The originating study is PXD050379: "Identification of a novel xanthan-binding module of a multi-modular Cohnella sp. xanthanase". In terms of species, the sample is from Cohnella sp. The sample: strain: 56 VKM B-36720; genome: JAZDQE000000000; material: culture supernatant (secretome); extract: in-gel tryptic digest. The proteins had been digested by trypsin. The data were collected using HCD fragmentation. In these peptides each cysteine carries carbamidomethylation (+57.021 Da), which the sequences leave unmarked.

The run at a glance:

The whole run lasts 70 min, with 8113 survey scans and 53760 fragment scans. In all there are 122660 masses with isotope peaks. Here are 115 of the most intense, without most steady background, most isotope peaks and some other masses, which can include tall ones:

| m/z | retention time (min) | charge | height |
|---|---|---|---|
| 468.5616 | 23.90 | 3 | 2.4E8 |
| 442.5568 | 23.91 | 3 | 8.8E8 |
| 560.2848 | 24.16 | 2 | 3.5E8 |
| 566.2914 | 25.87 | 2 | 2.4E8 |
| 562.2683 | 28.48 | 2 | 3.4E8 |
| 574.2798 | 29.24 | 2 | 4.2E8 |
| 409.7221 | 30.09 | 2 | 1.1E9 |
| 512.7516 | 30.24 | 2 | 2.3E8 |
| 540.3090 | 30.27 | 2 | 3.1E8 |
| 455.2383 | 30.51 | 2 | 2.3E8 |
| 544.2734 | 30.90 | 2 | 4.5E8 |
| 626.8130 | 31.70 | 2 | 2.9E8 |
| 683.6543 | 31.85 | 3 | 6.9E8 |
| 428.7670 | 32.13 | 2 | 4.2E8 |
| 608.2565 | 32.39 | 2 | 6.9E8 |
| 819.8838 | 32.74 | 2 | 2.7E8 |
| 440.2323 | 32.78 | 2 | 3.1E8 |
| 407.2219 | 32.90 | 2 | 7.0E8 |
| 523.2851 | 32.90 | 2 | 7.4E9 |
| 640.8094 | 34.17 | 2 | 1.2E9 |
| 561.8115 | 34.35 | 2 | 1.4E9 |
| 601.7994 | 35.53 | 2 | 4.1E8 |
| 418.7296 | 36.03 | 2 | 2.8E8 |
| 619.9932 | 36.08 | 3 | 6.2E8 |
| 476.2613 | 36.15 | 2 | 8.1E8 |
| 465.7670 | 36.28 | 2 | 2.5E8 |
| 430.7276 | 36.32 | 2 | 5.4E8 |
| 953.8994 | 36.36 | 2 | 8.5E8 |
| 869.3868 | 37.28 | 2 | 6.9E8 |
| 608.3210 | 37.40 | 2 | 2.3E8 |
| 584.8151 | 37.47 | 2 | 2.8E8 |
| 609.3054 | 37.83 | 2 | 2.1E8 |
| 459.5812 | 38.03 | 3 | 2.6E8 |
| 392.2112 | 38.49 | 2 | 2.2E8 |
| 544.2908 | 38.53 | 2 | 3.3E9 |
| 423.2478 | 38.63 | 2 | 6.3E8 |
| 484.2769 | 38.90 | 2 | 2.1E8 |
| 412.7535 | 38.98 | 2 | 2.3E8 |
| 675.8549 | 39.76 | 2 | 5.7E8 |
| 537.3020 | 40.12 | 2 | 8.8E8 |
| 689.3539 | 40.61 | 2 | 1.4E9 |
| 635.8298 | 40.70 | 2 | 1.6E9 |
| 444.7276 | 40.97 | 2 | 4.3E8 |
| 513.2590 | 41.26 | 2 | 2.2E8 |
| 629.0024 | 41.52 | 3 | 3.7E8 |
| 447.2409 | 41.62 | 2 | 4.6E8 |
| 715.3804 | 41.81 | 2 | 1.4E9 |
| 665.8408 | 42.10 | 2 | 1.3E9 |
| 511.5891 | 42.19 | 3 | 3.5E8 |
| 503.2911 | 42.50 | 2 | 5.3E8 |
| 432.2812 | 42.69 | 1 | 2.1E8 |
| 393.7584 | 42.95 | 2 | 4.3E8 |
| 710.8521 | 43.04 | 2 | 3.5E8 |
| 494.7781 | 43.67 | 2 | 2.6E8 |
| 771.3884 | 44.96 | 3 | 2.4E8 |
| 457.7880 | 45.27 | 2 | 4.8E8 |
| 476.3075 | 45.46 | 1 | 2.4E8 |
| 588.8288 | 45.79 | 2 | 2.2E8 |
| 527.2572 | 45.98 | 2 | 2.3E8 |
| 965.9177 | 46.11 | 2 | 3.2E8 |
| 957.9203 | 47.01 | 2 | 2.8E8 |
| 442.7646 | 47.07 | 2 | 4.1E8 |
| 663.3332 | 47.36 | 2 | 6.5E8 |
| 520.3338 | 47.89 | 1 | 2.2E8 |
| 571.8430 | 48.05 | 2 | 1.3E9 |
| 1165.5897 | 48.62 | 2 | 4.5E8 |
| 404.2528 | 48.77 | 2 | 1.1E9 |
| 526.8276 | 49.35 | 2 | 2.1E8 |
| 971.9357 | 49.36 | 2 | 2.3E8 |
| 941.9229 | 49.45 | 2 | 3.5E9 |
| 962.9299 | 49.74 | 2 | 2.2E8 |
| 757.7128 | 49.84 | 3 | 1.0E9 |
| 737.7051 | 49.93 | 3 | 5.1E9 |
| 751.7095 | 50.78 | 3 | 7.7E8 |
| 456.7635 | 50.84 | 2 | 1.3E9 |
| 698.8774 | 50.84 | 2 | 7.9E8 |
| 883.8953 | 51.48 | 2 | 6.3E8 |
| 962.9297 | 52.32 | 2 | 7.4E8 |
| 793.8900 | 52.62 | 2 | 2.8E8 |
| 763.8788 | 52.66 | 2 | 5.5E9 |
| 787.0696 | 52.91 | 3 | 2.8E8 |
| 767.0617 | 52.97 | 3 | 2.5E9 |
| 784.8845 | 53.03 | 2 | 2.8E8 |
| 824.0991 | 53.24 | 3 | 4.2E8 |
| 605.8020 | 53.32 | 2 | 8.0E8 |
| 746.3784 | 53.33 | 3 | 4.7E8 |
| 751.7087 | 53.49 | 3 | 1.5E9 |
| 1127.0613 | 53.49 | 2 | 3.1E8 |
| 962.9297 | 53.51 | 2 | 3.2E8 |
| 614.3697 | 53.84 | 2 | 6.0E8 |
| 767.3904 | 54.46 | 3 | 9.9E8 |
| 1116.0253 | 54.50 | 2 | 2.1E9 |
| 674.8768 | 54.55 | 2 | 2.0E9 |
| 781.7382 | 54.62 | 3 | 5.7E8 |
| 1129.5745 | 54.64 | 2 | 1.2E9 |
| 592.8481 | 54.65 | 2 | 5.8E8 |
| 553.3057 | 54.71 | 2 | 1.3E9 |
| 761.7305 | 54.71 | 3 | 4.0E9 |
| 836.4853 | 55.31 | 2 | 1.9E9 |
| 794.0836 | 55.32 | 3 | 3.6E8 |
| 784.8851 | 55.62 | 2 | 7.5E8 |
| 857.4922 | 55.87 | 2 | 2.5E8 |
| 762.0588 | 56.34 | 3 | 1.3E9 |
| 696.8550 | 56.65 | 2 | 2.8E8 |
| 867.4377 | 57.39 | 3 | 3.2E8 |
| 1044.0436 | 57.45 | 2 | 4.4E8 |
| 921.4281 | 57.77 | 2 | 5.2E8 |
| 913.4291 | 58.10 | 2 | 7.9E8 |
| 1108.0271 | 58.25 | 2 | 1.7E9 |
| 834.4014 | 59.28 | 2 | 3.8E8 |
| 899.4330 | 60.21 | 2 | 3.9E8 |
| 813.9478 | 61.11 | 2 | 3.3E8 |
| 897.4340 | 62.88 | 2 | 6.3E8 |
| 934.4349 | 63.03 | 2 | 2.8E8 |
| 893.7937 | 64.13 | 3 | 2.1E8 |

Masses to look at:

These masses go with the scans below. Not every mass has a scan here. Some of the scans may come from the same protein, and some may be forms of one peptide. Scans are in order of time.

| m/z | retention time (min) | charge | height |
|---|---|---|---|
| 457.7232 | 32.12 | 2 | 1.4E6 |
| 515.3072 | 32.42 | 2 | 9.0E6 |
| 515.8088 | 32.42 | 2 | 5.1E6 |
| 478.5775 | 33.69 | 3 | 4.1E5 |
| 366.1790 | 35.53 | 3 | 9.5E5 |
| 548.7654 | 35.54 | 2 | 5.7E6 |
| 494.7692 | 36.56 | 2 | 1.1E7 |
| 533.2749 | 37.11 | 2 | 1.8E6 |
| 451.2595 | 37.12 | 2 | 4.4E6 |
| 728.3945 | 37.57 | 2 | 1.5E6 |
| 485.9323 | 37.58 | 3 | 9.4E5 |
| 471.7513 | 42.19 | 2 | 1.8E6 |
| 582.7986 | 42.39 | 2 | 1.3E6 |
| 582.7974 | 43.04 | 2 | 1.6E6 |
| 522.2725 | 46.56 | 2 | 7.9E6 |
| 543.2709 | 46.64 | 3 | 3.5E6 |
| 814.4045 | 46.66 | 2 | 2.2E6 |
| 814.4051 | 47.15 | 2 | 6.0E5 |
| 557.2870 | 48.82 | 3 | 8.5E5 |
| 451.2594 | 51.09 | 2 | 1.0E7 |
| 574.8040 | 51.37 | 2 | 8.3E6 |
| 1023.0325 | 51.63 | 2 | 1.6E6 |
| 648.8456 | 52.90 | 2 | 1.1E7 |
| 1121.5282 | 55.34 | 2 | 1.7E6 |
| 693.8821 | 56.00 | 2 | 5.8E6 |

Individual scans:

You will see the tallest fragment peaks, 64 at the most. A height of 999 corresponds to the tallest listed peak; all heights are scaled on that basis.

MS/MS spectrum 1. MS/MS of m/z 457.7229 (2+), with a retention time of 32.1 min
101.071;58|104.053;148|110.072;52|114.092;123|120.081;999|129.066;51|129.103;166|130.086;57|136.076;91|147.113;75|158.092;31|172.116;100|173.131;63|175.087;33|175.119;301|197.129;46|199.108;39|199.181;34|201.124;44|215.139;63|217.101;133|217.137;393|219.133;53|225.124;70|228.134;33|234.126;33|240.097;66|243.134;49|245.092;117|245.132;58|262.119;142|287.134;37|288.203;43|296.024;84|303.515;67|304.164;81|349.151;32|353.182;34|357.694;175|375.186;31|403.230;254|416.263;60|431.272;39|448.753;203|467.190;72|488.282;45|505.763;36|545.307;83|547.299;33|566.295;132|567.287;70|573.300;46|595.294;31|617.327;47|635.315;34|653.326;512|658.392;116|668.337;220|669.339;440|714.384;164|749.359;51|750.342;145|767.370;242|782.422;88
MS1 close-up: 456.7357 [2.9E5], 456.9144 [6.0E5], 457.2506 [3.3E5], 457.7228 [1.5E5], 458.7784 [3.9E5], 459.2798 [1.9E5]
Rank 1: FNSYVER - 0.99
From: S-layer homology domain-containing protein (KB449_33190, A0ABT6TSL8, Cohnella hashimotonis)
Matched peaks:
175.119 → y1
304.164 → y2
403.230 → y3
566.295 → y4
653.326 → y5
767.370 → y6
262.119 → b2
349.151 → b3
158.092 → y1-NH3
287.134 → y2-NH3
635.315 → y5-H2O
749.359 → y6-H2O
750.342 → y6-NH3
375.186 → y6-H2O++
245.092 → b2-NH3
234.126 → a2
120.081 → Imm-F
136.076 → Imm-Y

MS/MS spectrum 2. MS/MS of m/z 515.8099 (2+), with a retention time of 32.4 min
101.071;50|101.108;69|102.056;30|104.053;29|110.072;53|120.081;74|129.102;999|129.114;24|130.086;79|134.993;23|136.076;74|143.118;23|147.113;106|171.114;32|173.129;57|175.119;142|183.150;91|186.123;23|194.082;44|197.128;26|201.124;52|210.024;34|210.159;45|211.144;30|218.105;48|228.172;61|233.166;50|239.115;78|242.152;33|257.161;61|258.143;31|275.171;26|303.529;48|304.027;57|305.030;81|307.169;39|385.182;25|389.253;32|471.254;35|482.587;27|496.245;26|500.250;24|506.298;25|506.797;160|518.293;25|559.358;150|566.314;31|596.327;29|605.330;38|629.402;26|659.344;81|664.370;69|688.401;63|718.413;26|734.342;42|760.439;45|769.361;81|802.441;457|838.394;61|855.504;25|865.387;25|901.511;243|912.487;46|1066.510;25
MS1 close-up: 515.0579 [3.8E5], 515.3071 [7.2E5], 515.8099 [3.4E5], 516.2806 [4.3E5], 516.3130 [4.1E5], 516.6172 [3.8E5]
Rank 1: KVNEGLLTR as its M+1 isotope - 0.99
From: DUF5057 domain-containing protein (KB449_05050, A0ABT6TBV2, Cohnella hashimotonis)
Matched peaks:
175.119 → y1
389.253 → y3
559.358 → y5
688.401 → y6
802.441 → y7
901.511 → y8
228.172 → b2
471.254 → b4
855.504 → b8
210.159 → b2-H2O
211.144 → b2-NH3
101.108 → a1
506.298 → precursor-H2O++
506.797 → precursor-NH3++
102.056 → Imm-E
129.114 → Imm-R

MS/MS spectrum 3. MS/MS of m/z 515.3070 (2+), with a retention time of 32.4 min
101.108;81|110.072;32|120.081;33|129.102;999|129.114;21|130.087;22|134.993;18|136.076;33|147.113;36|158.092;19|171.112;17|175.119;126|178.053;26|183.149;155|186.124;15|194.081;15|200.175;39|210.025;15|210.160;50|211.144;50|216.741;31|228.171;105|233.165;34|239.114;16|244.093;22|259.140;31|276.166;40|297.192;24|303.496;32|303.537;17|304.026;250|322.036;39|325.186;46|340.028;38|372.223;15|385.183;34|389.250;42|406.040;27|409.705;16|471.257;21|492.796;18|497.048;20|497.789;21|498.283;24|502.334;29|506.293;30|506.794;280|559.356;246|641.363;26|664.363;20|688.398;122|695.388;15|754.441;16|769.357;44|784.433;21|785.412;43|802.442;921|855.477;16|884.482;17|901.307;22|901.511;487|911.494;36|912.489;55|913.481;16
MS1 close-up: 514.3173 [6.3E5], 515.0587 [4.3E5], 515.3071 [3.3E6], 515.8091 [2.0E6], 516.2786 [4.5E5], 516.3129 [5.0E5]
Rank 1: KVNEGLLTR - 0.99
From: DUF5057 domain-containing protein (KB449_05050, A0ABT6TBV2, Cohnella hashimotonis)
Matched peaks:
175.119 → y1
276.166 → y2
389.250 → y3
502.334 → y4
559.356 → y5
688.398 → y6
802.442 → y7
901.511 → y8
228.171 → b2
471.257 → b4
641.363 → b6
754.441 → b7
158.092 → y1-NH3
259.140 → y2-NH3
372.223 → y3-NH3
784.433 → y7-H2O
785.412 → y7-NH3
884.482 → y8-NH3
210.160 → b2-H2O
211.144 → b2-NH3
325.186 → b3-NH3
101.108 → a1
200.175 → a2
506.794 → precursor-NH3++
171.112 → GL internal
244.093 → NE internal
129.114 → Imm-R

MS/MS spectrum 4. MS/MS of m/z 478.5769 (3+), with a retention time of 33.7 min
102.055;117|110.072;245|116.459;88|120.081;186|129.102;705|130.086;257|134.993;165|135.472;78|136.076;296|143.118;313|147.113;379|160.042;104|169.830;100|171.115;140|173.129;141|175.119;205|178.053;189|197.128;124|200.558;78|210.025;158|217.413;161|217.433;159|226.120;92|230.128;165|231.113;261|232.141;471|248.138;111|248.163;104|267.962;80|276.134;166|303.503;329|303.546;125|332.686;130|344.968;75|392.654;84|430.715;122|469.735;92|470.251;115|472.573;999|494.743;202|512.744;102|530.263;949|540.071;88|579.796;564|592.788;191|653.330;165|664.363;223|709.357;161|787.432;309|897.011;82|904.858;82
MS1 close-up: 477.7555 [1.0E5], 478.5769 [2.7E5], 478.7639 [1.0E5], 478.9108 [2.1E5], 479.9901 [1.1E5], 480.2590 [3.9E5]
Rank 1: QFVAQRDELDGR - 0.98
From: DUF5057 domain-containing protein (KB449_05050, A0ABT6TBV2, Cohnella hashimotonis)
Matched peaks:
175.119 → y1
232.141 → y2
430.715 → y7++
494.743 → y8++
530.263 → y9++
579.796 → y10++
653.330 → y11++
276.134 → b2
592.788 → b10-H2O++
248.138 → a2
472.573 → precursor-H2O+++
102.055 → Imm-E
120.081 → Imm-F

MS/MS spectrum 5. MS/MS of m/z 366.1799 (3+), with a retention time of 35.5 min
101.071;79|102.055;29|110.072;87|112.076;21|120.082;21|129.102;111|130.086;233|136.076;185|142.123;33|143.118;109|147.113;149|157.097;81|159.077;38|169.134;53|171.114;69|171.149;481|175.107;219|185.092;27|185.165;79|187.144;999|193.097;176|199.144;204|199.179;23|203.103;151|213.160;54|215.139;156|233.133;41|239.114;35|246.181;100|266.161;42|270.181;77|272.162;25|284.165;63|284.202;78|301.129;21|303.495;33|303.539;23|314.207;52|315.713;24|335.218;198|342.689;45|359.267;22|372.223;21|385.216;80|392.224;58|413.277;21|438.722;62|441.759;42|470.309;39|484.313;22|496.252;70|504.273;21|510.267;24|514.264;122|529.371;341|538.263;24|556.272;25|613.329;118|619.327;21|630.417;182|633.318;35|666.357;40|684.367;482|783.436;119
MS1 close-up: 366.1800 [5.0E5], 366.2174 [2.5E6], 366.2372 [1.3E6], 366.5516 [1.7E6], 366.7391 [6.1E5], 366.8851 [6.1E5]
Rank 1: GYSGVHYWK - 0.90
From: DUF5057 domain-containing protein (KB449_05050, A0ABT6TBV2, Cohnella hashimotonis)
Matched peaks:
147.113 → y1
496.252 → y3
633.318 → y4
438.722 → y7++
129.102 → y1-H2O
130.086 → y1-NH3
193.097 → a2
110.072 → Imm-H
136.076 → Imm-Y
Likely co-fragmented peptide: TIVVAVETHK, charge 3, m/z 366.22; its peaks: b2 215.139, b3 314.207, b4 413.277, b5 484.313, y4 514.264, y5 613.329, y6 684.367, y7 783.436

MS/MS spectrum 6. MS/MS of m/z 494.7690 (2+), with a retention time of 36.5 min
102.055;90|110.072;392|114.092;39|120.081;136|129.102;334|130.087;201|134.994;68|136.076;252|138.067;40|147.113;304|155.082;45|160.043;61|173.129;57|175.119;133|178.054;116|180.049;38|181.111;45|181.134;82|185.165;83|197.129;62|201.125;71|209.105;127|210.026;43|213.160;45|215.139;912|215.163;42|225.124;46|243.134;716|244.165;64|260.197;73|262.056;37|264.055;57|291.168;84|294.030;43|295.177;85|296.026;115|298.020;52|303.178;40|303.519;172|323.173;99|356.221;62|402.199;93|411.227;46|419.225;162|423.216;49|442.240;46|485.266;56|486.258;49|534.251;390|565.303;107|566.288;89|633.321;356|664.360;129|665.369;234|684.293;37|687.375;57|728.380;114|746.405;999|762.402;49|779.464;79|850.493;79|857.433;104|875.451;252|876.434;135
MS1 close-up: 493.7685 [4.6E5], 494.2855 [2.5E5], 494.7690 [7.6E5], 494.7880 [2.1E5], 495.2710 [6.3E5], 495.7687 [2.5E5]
Rank 1: LELVDQGSK - 0.99
From: DUF5057 domain-containing protein (KB449_05050, A0ABT6TBV2, Cohnella hashimotonis)
Matched peaks:
147.113 → y1
291.168 → y3
419.225 → y4
534.251 → y5
633.321 → y6
746.405 → y7
875.451 → y8
243.134 → b2
356.221 → b3
129.102 → y1-H2O
130.087 → y1-NH3
402.199 → y4-NH3
857.433 → y8-H2O
225.124 → b2-H2O
215.139 → a2
486.258 → precursor-NH3++
185.165 → LV-CO internal
213.160 → LV internal
102.055 → Imm-E

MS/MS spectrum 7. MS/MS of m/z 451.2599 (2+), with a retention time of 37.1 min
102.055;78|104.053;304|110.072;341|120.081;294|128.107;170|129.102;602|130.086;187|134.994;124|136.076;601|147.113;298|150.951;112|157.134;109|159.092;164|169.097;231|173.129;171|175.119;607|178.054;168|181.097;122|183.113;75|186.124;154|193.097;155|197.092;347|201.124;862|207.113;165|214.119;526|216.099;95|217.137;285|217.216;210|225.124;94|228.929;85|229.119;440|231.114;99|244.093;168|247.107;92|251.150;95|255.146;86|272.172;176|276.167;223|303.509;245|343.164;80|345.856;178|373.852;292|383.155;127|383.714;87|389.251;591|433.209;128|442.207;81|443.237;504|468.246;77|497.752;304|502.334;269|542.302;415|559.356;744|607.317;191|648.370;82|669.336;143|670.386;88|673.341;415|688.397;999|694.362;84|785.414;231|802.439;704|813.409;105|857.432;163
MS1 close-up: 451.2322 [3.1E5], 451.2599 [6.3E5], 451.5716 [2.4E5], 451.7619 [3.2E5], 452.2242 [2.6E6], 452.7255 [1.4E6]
Relative to scan 3, this peptide measures about 128.09 Da lighter. The peaks in common include that scan's y1, y2, y3, y4, y5, y6 and y7. Shifted by that mass: scan 3's b4 to 343.164 (b3 here).
Rank 1: VNEGLLTR - 0.99
From: DUF5057 domain-containing protein (KB449_05050, A0ABT6TBV2, Cohnella hashimotonis)
Matched peaks:
175.119 → y1
276.167 → y2
389.251 → y3
502.334 → y4
559.356 → y5
688.397 → y6
802.439 → y7
214.119 → b2
343.164 → b3
670.386 → y6-H2O
785.414 → y7-NH3
197.092 → b2-NH3
383.155 → b4-NH3
186.124 → a2
102.055 → Imm-E

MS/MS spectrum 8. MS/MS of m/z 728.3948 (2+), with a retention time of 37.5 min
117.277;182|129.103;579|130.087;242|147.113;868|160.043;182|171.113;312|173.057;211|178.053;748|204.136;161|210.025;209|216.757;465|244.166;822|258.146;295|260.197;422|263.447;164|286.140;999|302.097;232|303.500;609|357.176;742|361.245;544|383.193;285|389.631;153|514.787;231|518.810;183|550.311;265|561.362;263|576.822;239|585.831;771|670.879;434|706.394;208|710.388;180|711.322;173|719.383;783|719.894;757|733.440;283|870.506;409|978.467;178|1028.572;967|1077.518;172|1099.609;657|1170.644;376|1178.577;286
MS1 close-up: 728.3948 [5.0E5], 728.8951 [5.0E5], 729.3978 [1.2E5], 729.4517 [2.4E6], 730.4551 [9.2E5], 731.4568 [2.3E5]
Rank 1: DGLAAGTHTATVTIK - 0.99
From: S-layer homology domain-containing protein (KB449_33190, A0ABT6TSL8, Cohnella hashimotonis)
Matched peaks:
147.113 → y1
260.197 → y2
361.245 → y3
561.362 → y5
733.440 → y7
870.506 → y8
1028.572 → y10
514.787 → y10++
1099.609 → y11
550.311 → y11++
1170.644 → y12
585.831 → y12++
670.879 → y14++
173.057 → b2
286.140 → b3
357.176 → b4
129.103 → y1-H2O
130.087 → y1-NH3
576.822 → y12-H2O++
978.467 → b11-H2O
1077.518 → b12-H2O
1178.577 → b13-H2O
258.146 → a3
719.383 → precursor-H2O++
719.894 → precursor-NH3++
171.113 → GL internal

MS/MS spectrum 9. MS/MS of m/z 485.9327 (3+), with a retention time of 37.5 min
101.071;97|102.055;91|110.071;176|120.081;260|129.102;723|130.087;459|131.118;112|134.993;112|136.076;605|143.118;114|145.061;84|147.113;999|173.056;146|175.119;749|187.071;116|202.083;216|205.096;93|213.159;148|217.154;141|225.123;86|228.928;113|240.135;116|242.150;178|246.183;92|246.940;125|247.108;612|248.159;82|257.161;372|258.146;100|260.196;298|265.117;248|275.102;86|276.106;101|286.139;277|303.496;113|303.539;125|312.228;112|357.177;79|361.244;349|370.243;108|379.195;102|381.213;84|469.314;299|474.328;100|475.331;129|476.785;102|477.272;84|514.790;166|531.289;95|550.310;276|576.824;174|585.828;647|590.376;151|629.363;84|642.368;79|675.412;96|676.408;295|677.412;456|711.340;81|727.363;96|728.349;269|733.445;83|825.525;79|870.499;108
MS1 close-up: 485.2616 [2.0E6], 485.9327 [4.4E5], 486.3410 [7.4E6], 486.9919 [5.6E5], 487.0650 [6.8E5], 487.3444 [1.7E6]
Same neutral mass as scan 8, at another charge and at about the same time. Shared peaks include scan 8's y1, y2, y3, y7, y8, y10++, y11++ and y12++.
Rank 1: DGLAAGTHTATVTIK - 0.99
From: S-layer homology domain-containing protein (KB449_33190, A0ABT6TSL8, Cohnella hashimotonis)
Matched peaks:
147.113 → y1
260.196 → y2
361.244 → y3
733.445 → y7
870.499 → y8
514.790 → y10++
550.310 → y11++
585.828 → y12++
642.368 → y13++
173.056 → b2
286.139 → b3
357.177 → b4
129.102 → y1-H2O
130.087 → y1-NH3
477.272 → y9-H2O++
576.824 → y12-H2O++
145.061 → a2
258.146 → a3
242.150 → GLA internal
110.071 → Imm-H

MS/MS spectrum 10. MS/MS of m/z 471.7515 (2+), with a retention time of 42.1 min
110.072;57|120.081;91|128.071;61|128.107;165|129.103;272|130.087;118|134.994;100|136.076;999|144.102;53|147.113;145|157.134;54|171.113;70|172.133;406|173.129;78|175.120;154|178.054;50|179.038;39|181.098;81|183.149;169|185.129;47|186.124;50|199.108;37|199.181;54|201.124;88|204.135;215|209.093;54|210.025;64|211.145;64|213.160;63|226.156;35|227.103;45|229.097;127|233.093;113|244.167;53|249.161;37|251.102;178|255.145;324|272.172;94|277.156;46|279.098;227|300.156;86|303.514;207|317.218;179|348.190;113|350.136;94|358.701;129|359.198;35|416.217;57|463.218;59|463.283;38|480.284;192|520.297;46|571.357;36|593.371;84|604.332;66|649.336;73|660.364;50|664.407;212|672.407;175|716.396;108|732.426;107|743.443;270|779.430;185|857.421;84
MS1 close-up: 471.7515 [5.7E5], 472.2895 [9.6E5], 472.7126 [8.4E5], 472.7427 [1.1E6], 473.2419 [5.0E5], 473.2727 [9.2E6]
Rank 1: YDAIYIGK - 0.99
From: DUF5057 domain-containing protein (KB449_05050, A0ABT6TBV2, Cohnella hashimotonis)
Matched peaks:
147.113 → y1
204.135 → y2
317.218 → y3
480.284 → y4
593.371 → y5
664.407 → y6
779.430 → y7
279.098 → b2
350.136 → b3
463.218 → b4
129.103 → y1-H2O
130.087 → y1-NH3
186.124 → y2-H2O
251.102 → a2
300.156 → DAI internal
348.190 → AIY internal
136.076 → Imm-Y

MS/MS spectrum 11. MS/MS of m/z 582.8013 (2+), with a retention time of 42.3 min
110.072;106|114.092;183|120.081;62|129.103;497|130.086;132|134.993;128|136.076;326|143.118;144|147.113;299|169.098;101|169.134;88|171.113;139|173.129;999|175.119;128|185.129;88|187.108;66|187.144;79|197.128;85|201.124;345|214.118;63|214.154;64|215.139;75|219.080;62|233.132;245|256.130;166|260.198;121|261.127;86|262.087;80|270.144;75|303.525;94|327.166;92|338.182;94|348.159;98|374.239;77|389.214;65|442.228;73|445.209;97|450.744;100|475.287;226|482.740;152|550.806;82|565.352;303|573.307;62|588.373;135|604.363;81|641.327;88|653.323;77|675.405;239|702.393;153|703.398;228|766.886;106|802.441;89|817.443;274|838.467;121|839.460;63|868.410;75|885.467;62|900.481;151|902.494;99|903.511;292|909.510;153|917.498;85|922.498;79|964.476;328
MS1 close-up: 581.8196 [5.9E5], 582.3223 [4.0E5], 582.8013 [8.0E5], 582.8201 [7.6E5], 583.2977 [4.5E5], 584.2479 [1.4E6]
Rank 1: SIM[Oxidation]NDITNLK - 0.99
From: DUF5057 domain-containing protein (KB449_05050, A0ABT6TBV2, Cohnella hashimotonis)
Matched peaks:
147.113 → y1
260.198 → y2
374.239 → y3
475.287 → y4
588.373 → y5
703.398 → y6
817.443 → y7
964.476 → y8
482.740 → y8++
201.124 → b2
348.159 → b3
129.103 → y1-H2O
130.086 → y1-NH3
900.481 → y8-CH4SO
450.744 → y8-CH4SO++
173.129 → a2

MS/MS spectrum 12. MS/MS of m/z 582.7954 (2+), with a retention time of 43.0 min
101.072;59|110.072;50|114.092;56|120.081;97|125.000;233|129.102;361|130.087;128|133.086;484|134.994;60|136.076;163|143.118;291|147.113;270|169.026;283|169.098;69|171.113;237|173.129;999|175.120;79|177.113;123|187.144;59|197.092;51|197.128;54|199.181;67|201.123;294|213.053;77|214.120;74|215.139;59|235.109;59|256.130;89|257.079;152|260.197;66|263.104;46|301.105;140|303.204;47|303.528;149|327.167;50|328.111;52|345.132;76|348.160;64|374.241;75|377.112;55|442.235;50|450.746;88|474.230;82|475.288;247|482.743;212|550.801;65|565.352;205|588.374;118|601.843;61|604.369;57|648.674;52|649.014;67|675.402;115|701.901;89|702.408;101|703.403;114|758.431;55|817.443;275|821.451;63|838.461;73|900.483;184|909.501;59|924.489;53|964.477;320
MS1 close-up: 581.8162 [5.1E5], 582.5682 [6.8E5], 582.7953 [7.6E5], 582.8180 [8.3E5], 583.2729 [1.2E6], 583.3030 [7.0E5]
The same precursor as scan 11. Shared peaks include scan 11's y2, y3, y4, y5, y6, y7, y8 and y8++.
Rank 1: SIM[Oxidation]NDITNLK - 0.90
From: DUF5057 domain-containing protein (KB449_05050, A0ABT6TBV2, Cohnella hashimotonis)
Matched peaks:
147.113 → y1
260.197 → y2
374.241 → y3
475.288 → y4
588.374 → y5
703.403 → y6
817.443 → y7
964.477 → y8
482.743 → y8++
201.123 → b2
348.160 → b3
129.102 → y1-H2O
130.087 → y1-NH3
900.483 → y8-CH4SO
450.746 → y8-CH4SO++
474.230 → y8-NH3++
173.129 → a2
550.801 → precursor-CH4SO++
377.112 → M[Oxidation]ND internal

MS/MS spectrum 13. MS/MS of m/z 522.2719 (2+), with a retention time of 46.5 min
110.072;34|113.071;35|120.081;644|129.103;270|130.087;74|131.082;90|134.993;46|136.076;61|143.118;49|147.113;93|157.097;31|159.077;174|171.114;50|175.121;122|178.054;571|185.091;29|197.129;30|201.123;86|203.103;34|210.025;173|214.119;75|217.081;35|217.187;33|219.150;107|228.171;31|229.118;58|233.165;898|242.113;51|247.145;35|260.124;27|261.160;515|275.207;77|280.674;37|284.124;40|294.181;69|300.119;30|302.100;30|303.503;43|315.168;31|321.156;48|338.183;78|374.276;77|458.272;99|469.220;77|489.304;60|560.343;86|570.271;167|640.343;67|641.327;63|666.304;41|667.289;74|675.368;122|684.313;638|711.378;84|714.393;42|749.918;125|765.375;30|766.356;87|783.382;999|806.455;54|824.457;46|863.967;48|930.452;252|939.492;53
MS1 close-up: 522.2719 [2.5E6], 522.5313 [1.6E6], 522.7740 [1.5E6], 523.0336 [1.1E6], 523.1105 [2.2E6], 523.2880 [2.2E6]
Rank 1: LFVNTMYR - 0.99
From: DUF5057 domain-containing protein (KB449_05050, A0ABT6TBV2, Cohnella hashimotonis)
Matched peaks:
175.121 → y1
338.183 → y2
469.220 → y3
570.271 → y4
684.313 → y5
783.382 → y6
930.452 → y7
261.160 → b2
321.156 → y2-NH3
666.304 → y5-H2O
667.289 → y5-NH3
765.375 → y6-H2O
766.356 → y6-NH3
233.165 → a2
214.119 → VN internal
219.150 → FV-CO internal
247.145 → FV internal
315.168 → VNT internal
120.081 → Imm-F
136.076 → Imm-Y

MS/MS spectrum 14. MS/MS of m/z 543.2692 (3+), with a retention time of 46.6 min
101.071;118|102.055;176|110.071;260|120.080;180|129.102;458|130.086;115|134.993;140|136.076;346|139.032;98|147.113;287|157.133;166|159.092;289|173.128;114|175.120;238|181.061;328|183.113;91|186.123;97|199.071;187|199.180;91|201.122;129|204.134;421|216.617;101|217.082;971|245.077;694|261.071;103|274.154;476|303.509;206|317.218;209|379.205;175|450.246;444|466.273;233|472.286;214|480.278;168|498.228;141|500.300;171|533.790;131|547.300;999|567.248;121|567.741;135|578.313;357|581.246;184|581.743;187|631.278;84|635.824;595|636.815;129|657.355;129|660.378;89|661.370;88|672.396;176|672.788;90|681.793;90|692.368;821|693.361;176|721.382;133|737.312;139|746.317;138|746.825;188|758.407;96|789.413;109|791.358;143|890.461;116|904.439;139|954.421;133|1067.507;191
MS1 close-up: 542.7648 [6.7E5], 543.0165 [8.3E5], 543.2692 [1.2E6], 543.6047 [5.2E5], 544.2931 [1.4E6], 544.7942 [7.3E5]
Relative to scan 10, this peptide measures about 685.30 Da heavier. Shared peaks include that scan's y1, y2, y3 and y4.
Rank 1: DELDGRYDAIYIGK - 0.99
From: DUF5057 domain-containing protein (KB449_05050, A0ABT6TBV2, Cohnella hashimotonis)
Matched peaks:
147.113 → y1
204.134 → y2
317.218 → y3
480.278 → y4
578.313 → y10++
635.824 → y11++
692.368 → y12++
245.077 → b2
129.102 → y1-H2O
130.086 → y1-NH3
186.123 → y2-H2O
217.082 → a2
102.055 → Imm-E
136.076 → Imm-Y

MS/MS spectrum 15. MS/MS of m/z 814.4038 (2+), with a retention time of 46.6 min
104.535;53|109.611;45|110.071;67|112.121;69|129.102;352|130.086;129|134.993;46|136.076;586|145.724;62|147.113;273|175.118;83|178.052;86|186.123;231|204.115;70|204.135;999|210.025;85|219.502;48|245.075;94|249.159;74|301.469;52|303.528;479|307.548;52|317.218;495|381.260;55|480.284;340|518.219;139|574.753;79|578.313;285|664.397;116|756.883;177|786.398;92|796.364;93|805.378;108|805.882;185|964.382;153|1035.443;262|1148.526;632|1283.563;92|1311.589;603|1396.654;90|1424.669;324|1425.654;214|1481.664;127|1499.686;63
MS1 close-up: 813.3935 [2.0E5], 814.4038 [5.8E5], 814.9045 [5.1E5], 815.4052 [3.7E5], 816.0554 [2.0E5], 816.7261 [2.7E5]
Same neutral mass as scan 14, at another charge and at about the same time. Shared peaks include scan 14's b2, y1, y2, y3, y4 and y10++.
Rank 1: DELDGRYDAIYIGK - 0.98
From: DUF5057 domain-containing protein (KB449_05050, A0ABT6TBV2, Cohnella hashimotonis)
Matched peaks:
147.113 → y1
204.135 → y2
317.218 → y3
480.284 → y4
664.397 → y6
578.313 → y10++
756.883 → y13++
245.075 → b2
964.382 → b8
1035.443 → b9
518.219 → b9++
1148.526 → b10
1311.589 → b11
1424.669 → b12
1481.664 → b13
129.102 → y1-H2O
130.086 → y1-NH3
186.123 → y2-H2O
805.882 → precursor-NH3++
136.076 → Imm-Y

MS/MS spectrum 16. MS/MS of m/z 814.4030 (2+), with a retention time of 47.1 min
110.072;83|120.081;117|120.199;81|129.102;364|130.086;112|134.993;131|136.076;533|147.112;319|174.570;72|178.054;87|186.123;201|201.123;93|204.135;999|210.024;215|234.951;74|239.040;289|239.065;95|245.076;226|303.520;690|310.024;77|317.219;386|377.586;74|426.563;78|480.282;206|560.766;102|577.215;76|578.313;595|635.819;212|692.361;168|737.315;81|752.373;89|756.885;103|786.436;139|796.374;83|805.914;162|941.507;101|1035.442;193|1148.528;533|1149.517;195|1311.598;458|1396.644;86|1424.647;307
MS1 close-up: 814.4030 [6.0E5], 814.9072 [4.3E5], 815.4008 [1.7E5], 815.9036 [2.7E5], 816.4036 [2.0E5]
Same precursor as scan 15. The peaks in common include that scan's b11, b12, y1, y2, y3, y4, y10++ and y13++.
Rank 1: DELDGRYDAIYIGK - 0.99
From: DUF5057 domain-containing protein (KB449_05050, A0ABT6TBV2, Cohnella hashimotonis)
Matched peaks:
147.112 → y1
204.135 → y2
317.219 → y3
480.282 → y4
578.313 → y10++
635.819 → y11++
692.361 → y12++
756.885 → y13++
245.076 → b2
1035.442 → b9
1148.528 → b10
1311.598 → b11
1424.647 → b12
129.102 → y1-H2O
130.086 → y1-NH3
186.123 → y2-H2O
136.076 → Imm-Y

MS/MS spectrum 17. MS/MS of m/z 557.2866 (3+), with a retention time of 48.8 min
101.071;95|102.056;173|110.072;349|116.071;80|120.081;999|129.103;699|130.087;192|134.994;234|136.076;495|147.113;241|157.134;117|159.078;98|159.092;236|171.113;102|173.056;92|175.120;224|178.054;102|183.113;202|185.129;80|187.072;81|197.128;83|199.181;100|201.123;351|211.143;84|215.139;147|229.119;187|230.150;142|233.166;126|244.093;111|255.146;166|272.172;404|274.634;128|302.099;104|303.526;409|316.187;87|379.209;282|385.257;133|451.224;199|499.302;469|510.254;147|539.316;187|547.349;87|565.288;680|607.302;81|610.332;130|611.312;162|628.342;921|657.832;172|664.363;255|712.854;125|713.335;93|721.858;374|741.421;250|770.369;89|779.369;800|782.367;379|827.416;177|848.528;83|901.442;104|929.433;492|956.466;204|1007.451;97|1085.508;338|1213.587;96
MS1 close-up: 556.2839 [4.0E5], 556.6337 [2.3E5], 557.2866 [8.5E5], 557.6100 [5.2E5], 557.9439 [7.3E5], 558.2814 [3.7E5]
Rank 1: GMAHITGGGFIENIPR - 0.99
From: Phosphoribosylformylglycinamidine cyclo-ligase (purM, A0ABT6TQV0, Cohnella hashimotonis)
Matched peaks:
175.120 → y1
272.172 → y2
385.257 → y3
499.302 → y4
628.342 → y5
741.421 → y6
510.254 → b5
782.367 → b9
929.433 → b10
255.146 → y2-NH3
610.332 → y5-H2O
611.312 → y5-NH3
901.442 → a10
102.056 → Imm-E
110.072 → Imm-H
120.081 → Imm-F

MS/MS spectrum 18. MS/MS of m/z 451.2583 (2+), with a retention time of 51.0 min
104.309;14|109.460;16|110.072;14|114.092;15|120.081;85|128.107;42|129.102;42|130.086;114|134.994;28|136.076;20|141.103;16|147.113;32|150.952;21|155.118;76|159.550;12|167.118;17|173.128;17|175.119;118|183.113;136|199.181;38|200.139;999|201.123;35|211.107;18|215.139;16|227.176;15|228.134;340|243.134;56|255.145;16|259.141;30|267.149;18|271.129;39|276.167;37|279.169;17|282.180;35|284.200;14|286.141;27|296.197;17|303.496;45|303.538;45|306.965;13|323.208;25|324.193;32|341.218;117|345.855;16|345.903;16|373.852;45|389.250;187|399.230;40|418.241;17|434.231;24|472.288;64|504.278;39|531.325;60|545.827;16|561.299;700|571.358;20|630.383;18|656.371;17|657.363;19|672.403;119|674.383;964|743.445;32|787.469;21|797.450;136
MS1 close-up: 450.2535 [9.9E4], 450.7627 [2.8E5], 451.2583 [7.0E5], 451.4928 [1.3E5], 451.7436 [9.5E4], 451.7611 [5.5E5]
Rank 1: NLLGDLTR - 0.99
From: DUF5057 domain-containing protein (KB449_05050, A0ABT6TBV2, Cohnella hashimotonis)
Matched peaks:
175.119 → y1
276.167 → y2
389.250 → y3
504.278 → y4
561.299 → y5
674.383 → y6
787.469 → y7
228.134 → b2
341.218 → b3
259.141 → y2-NH3
656.371 → y6-H2O
657.363 → y6-NH3
211.107 → b2-NH3
323.208 → b3-H2O
324.193 → b3-NH3
200.139 → a2
199.181 → LL-CO internal
215.139 → LT internal
227.176 → LL internal
284.200 → LLG internal
286.141 → LGD internal

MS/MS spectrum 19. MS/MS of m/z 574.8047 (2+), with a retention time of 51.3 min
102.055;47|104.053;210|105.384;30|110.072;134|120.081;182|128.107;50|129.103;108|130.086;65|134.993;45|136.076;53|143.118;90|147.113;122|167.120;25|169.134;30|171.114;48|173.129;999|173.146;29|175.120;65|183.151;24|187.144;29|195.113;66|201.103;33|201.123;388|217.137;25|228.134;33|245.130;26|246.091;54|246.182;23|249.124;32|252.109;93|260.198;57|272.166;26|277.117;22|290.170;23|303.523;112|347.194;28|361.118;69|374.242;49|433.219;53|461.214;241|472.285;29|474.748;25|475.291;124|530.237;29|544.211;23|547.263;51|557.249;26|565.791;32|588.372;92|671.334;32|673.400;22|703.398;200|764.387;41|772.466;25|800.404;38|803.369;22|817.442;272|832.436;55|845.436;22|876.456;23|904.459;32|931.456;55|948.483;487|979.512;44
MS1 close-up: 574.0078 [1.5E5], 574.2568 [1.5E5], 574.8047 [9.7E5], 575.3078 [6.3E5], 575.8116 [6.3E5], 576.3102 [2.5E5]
Compared with scan 12, the neutral mass is about 15.98 Da lighter. Recurring here: that scan's b2, y1, y2, y3, y4, y5, y6 and y7. Shifted by that mass, divided by the ion's charge: scan 12's y8 to 948.483, y8++ to 474.748.
Rank 1: SIMNDITNLK - 0.99
From: DUF5057 domain-containing protein (KB449_05050, A0ABT6TBV2, Cohnella hashimotonis)
Matched peaks:
147.113 → y1
260.198 → y2
374.242 → y3
475.291 → y4
588.372 → y5
703.398 → y6
817.442 → y7
948.483 → y8
474.748 → y8++
201.123 → b2
129.103 → y1-H2O
130.086 → y1-NH3
931.456 → y8-NH3
544.211 → b5-NH3
173.129 → a2
217.137 → IM-CO internal
228.134 → NL internal
245.130 → IM internal
246.091 → MN internal
361.118 → MND internal
104.053 → Imm-M

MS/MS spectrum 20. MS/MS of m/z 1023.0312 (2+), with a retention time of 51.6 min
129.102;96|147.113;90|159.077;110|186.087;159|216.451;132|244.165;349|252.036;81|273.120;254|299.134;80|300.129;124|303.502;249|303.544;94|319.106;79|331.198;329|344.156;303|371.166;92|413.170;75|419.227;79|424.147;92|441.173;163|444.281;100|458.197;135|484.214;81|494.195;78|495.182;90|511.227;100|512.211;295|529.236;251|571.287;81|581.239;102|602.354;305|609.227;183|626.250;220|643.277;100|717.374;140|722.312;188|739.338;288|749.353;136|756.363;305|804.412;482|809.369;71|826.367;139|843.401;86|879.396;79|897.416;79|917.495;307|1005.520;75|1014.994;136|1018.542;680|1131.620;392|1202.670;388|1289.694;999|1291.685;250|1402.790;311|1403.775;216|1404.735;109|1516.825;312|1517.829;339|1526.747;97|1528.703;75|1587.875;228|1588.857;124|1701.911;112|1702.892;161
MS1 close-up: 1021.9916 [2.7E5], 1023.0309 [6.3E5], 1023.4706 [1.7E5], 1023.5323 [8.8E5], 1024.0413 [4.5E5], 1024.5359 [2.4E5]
Rank 1: unassigned

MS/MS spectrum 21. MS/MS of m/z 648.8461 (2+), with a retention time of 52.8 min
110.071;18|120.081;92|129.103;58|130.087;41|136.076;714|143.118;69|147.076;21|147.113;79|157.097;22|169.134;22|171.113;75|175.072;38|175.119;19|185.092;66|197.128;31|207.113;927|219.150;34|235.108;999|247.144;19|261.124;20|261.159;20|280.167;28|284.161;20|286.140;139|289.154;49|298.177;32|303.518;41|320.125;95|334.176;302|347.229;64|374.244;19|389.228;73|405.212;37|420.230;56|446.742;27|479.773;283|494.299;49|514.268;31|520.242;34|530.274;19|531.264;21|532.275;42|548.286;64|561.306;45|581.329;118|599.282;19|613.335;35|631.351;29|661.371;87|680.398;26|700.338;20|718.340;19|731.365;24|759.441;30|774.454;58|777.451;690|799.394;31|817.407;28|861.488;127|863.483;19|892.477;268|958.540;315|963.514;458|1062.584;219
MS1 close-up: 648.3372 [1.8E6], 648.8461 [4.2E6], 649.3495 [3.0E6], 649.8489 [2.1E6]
Rank 1: SFVADPVSFTVK - 0.99
From: DUF5057 domain-containing protein (KB449_05050, A0ABT6TBV2, Cohnella hashimotonis)
Matched peaks:
147.113 → y1
347.229 → y3
494.299 → y4
581.329 → y5
680.398 → y6
777.451 → y7
389.228 → y7++
892.477 → y8
446.742 → y8++
963.514 → y9
1062.584 → y10
235.108 → b2
334.176 → b3
405.212 → b4
520.242 → b5
129.103 → y1-H2O
130.087 → y1-NH3
759.441 → y7-H2O
599.282 → b6-H2O
207.113 → a2
143.118 → VA-CO internal
169.134 → PV-CO internal
171.113 → VA internal
197.128 → PV internal
219.150 → FV-CO internal
247.144 → FV internal
284.161 → PVS internal
286.140 → VAD internal
532.275 → PVSFT internal
120.081 → Imm-F

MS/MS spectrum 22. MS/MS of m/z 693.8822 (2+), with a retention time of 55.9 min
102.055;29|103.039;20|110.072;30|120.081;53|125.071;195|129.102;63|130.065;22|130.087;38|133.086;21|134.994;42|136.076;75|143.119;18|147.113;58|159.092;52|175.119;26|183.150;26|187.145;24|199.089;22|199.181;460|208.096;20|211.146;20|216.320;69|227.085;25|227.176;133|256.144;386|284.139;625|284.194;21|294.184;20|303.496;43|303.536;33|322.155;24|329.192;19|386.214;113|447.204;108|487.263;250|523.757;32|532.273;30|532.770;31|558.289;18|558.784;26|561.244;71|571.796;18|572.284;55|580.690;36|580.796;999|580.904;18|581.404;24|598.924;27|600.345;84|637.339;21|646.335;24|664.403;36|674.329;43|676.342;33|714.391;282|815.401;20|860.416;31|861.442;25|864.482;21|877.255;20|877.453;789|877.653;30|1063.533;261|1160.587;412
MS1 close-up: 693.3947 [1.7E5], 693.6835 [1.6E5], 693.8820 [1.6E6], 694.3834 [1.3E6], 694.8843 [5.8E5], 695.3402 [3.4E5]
Rank 1: LIPWYNITGGPR - 0.99
From: DUF5057 domain-containing protein (KB449_05050, A0ABT6TBV2, Cohnella hashimotonis)
Matched peaks:
175.119 → y1
329.192 → y3
386.214 → y4
487.263 → y5
600.345 → y6
714.391 → y7
877.453 → y8
1063.533 → y9
532.273 → y9++
1160.587 → y10
580.796 → y10++
637.339 → y11++
227.176 → b2
523.757 → y9-NH3++
571.796 → y10-H2O++
572.284 → y10-NH3++
199.181 → a2
183.150 → IP-CO internal
211.146 → IP internal
256.144 → PW-CO internal
284.139 → PW internal
447.204 → PWY internal
561.244 → PWYN internal
674.329 → PWYNI internal
136.076 → Imm-Y
159.092 → Imm-W
532.770 → y9++ iso1

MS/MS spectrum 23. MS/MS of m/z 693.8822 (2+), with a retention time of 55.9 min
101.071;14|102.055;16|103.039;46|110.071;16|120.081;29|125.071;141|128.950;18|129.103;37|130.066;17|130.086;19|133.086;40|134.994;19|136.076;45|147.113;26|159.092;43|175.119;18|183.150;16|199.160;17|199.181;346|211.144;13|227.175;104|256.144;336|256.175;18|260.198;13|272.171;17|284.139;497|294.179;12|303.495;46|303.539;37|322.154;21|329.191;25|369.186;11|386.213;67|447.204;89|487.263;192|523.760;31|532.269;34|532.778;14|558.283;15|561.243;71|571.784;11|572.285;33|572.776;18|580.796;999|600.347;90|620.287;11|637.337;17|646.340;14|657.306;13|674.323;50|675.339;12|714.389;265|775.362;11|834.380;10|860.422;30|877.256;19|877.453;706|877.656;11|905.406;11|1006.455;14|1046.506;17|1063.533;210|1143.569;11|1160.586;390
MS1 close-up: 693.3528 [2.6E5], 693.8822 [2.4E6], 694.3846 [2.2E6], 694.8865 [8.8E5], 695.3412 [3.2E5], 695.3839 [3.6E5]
The same precursor as scan 22 and at about the same time. Recurring here: scan 22's y6, y7, y8, y9, y9++, y10, y10++ and y11++.
Rank 1: LIPWYNITGGPR - 0.99
From: DUF5057 domain-containing protein (KB449_05050, A0ABT6TBV2, Cohnella hashimotonis)
Matched peaks:
175.119 → y1
272.171 → y2
329.191 → y3
386.213 → y4
487.263 → y5
600.347 → y6
714.389 → y7
877.453 → y8
1063.533 → y9
532.269 → y9++
1160.586 → y10
580.796 → y10++
637.337 → y11++
227.175 → b2
369.186 → y4-NH3
860.422 → y8-NH3
1046.506 → y9-NH3
523.760 → y9-NH3++
571.784 → y10-H2O++
572.285 → y10-NH3++
199.181 → a2
183.150 → IP-CO internal
211.144 → IP internal
256.144 → PW-CO internal
284.139 → PW internal
447.204 → PWY internal
561.243 → PWYN internal
136.076 → Imm-Y
159.092 → Imm-W

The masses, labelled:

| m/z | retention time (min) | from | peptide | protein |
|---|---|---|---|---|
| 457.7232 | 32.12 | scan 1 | FNSYVER | S-layer homology domain-containing protein (A0ABT6TSL8) |
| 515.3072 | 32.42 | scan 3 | KVNEGLLTR | DUF5057 domain-containing protein (A0ABT6TBV2) |
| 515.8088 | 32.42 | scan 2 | KVNEGLLTR as its M+1 isotope | DUF5057 domain-containing protein (A0ABT6TBV2) |
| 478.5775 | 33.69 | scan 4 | QFVAQRDELDGR | DUF5057 domain-containing protein (A0ABT6TBV2) |
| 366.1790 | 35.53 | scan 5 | GYSGVHYWK | DUF5057 domain-containing protein (A0ABT6TBV2) |
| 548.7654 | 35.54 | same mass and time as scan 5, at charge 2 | GYSGVHYWK | DUF5057 domain-containing protein (A0ABT6TBV2) |
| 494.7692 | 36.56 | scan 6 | LELVDQGSK | DUF5057 domain-containing protein (A0ABT6TBV2) |
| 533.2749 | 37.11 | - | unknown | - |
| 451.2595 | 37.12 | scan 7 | VNEGLLTR | DUF5057 domain-containing protein (A0ABT6TBV2) |
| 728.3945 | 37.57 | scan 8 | DGLAAGTHTATVTIK | S-layer homology domain-containing protein (A0ABT6TSL8) |
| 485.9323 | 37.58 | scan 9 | DGLAAGTHTATVTIK | S-layer homology domain-containing protein (A0ABT6TSL8) |
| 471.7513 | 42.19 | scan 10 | YDAIYIGK | DUF5057 domain-containing protein (A0ABT6TBV2) |
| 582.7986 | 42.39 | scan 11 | SIM[Oxidation]NDITNLK | DUF5057 domain-containing protein (A0ABT6TBV2) |
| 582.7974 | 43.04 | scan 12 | SIM[Oxidation]NDITNLK | DUF5057 domain-containing protein (A0ABT6TBV2) |
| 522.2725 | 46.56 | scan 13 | LFVNTMYR | DUF5057 domain-containing protein (A0ABT6TBV2) |
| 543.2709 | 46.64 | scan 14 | DELDGRYDAIYIGK | DUF5057 domain-containing protein (A0ABT6TBV2) |
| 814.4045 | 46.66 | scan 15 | DELDGRYDAIYIGK | DUF5057 domain-containing protein (A0ABT6TBV2) |
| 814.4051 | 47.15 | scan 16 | DELDGRYDAIYIGK | DUF5057 domain-containing protein (A0ABT6TBV2) |
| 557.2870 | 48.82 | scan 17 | GMAHITGGGFIENIPR | purM |
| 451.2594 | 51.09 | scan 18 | NLLGDLTR | DUF5057 domain-containing protein (A0ABT6TBV2) |
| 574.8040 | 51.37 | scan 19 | SIMNDITNLK | DUF5057 domain-containing protein (A0ABT6TBV2) |
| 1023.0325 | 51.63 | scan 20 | unknown | - |
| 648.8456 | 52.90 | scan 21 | SFVADPVSFTVK | DUF5057 domain-containing protein (A0ABT6TBV2) |
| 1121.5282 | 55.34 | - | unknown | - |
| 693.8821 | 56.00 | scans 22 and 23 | LIPWYNITGGPR | DUF5057 domain-containing protein (A0ABT6TBV2) |

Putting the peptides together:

- Scans 1, 8 and 9: 2 peptides of S-layer homology domain-containing protein (KB449_33190, A0ABT6TSL8, Cohnella hashimotonis). These scans cover residues 1063-1077 and 1608-1614 of its 1858 residues.
- Scans 2, 3, 4, 5, 6, 7, 10, 11, 12, 13, 14, 15, 16, 18, 19, 21, 22 and 23: 12 peptides of DUF5057 domain-containing protein (KB449_05050, A0ABT6TBV2, Cohnella hashimotonis). These scans cover residues 209-228, 247-256, 432-449, 601-609, 638-649, 685-692, 917-928 and 1974-1981 of its 2436 residues.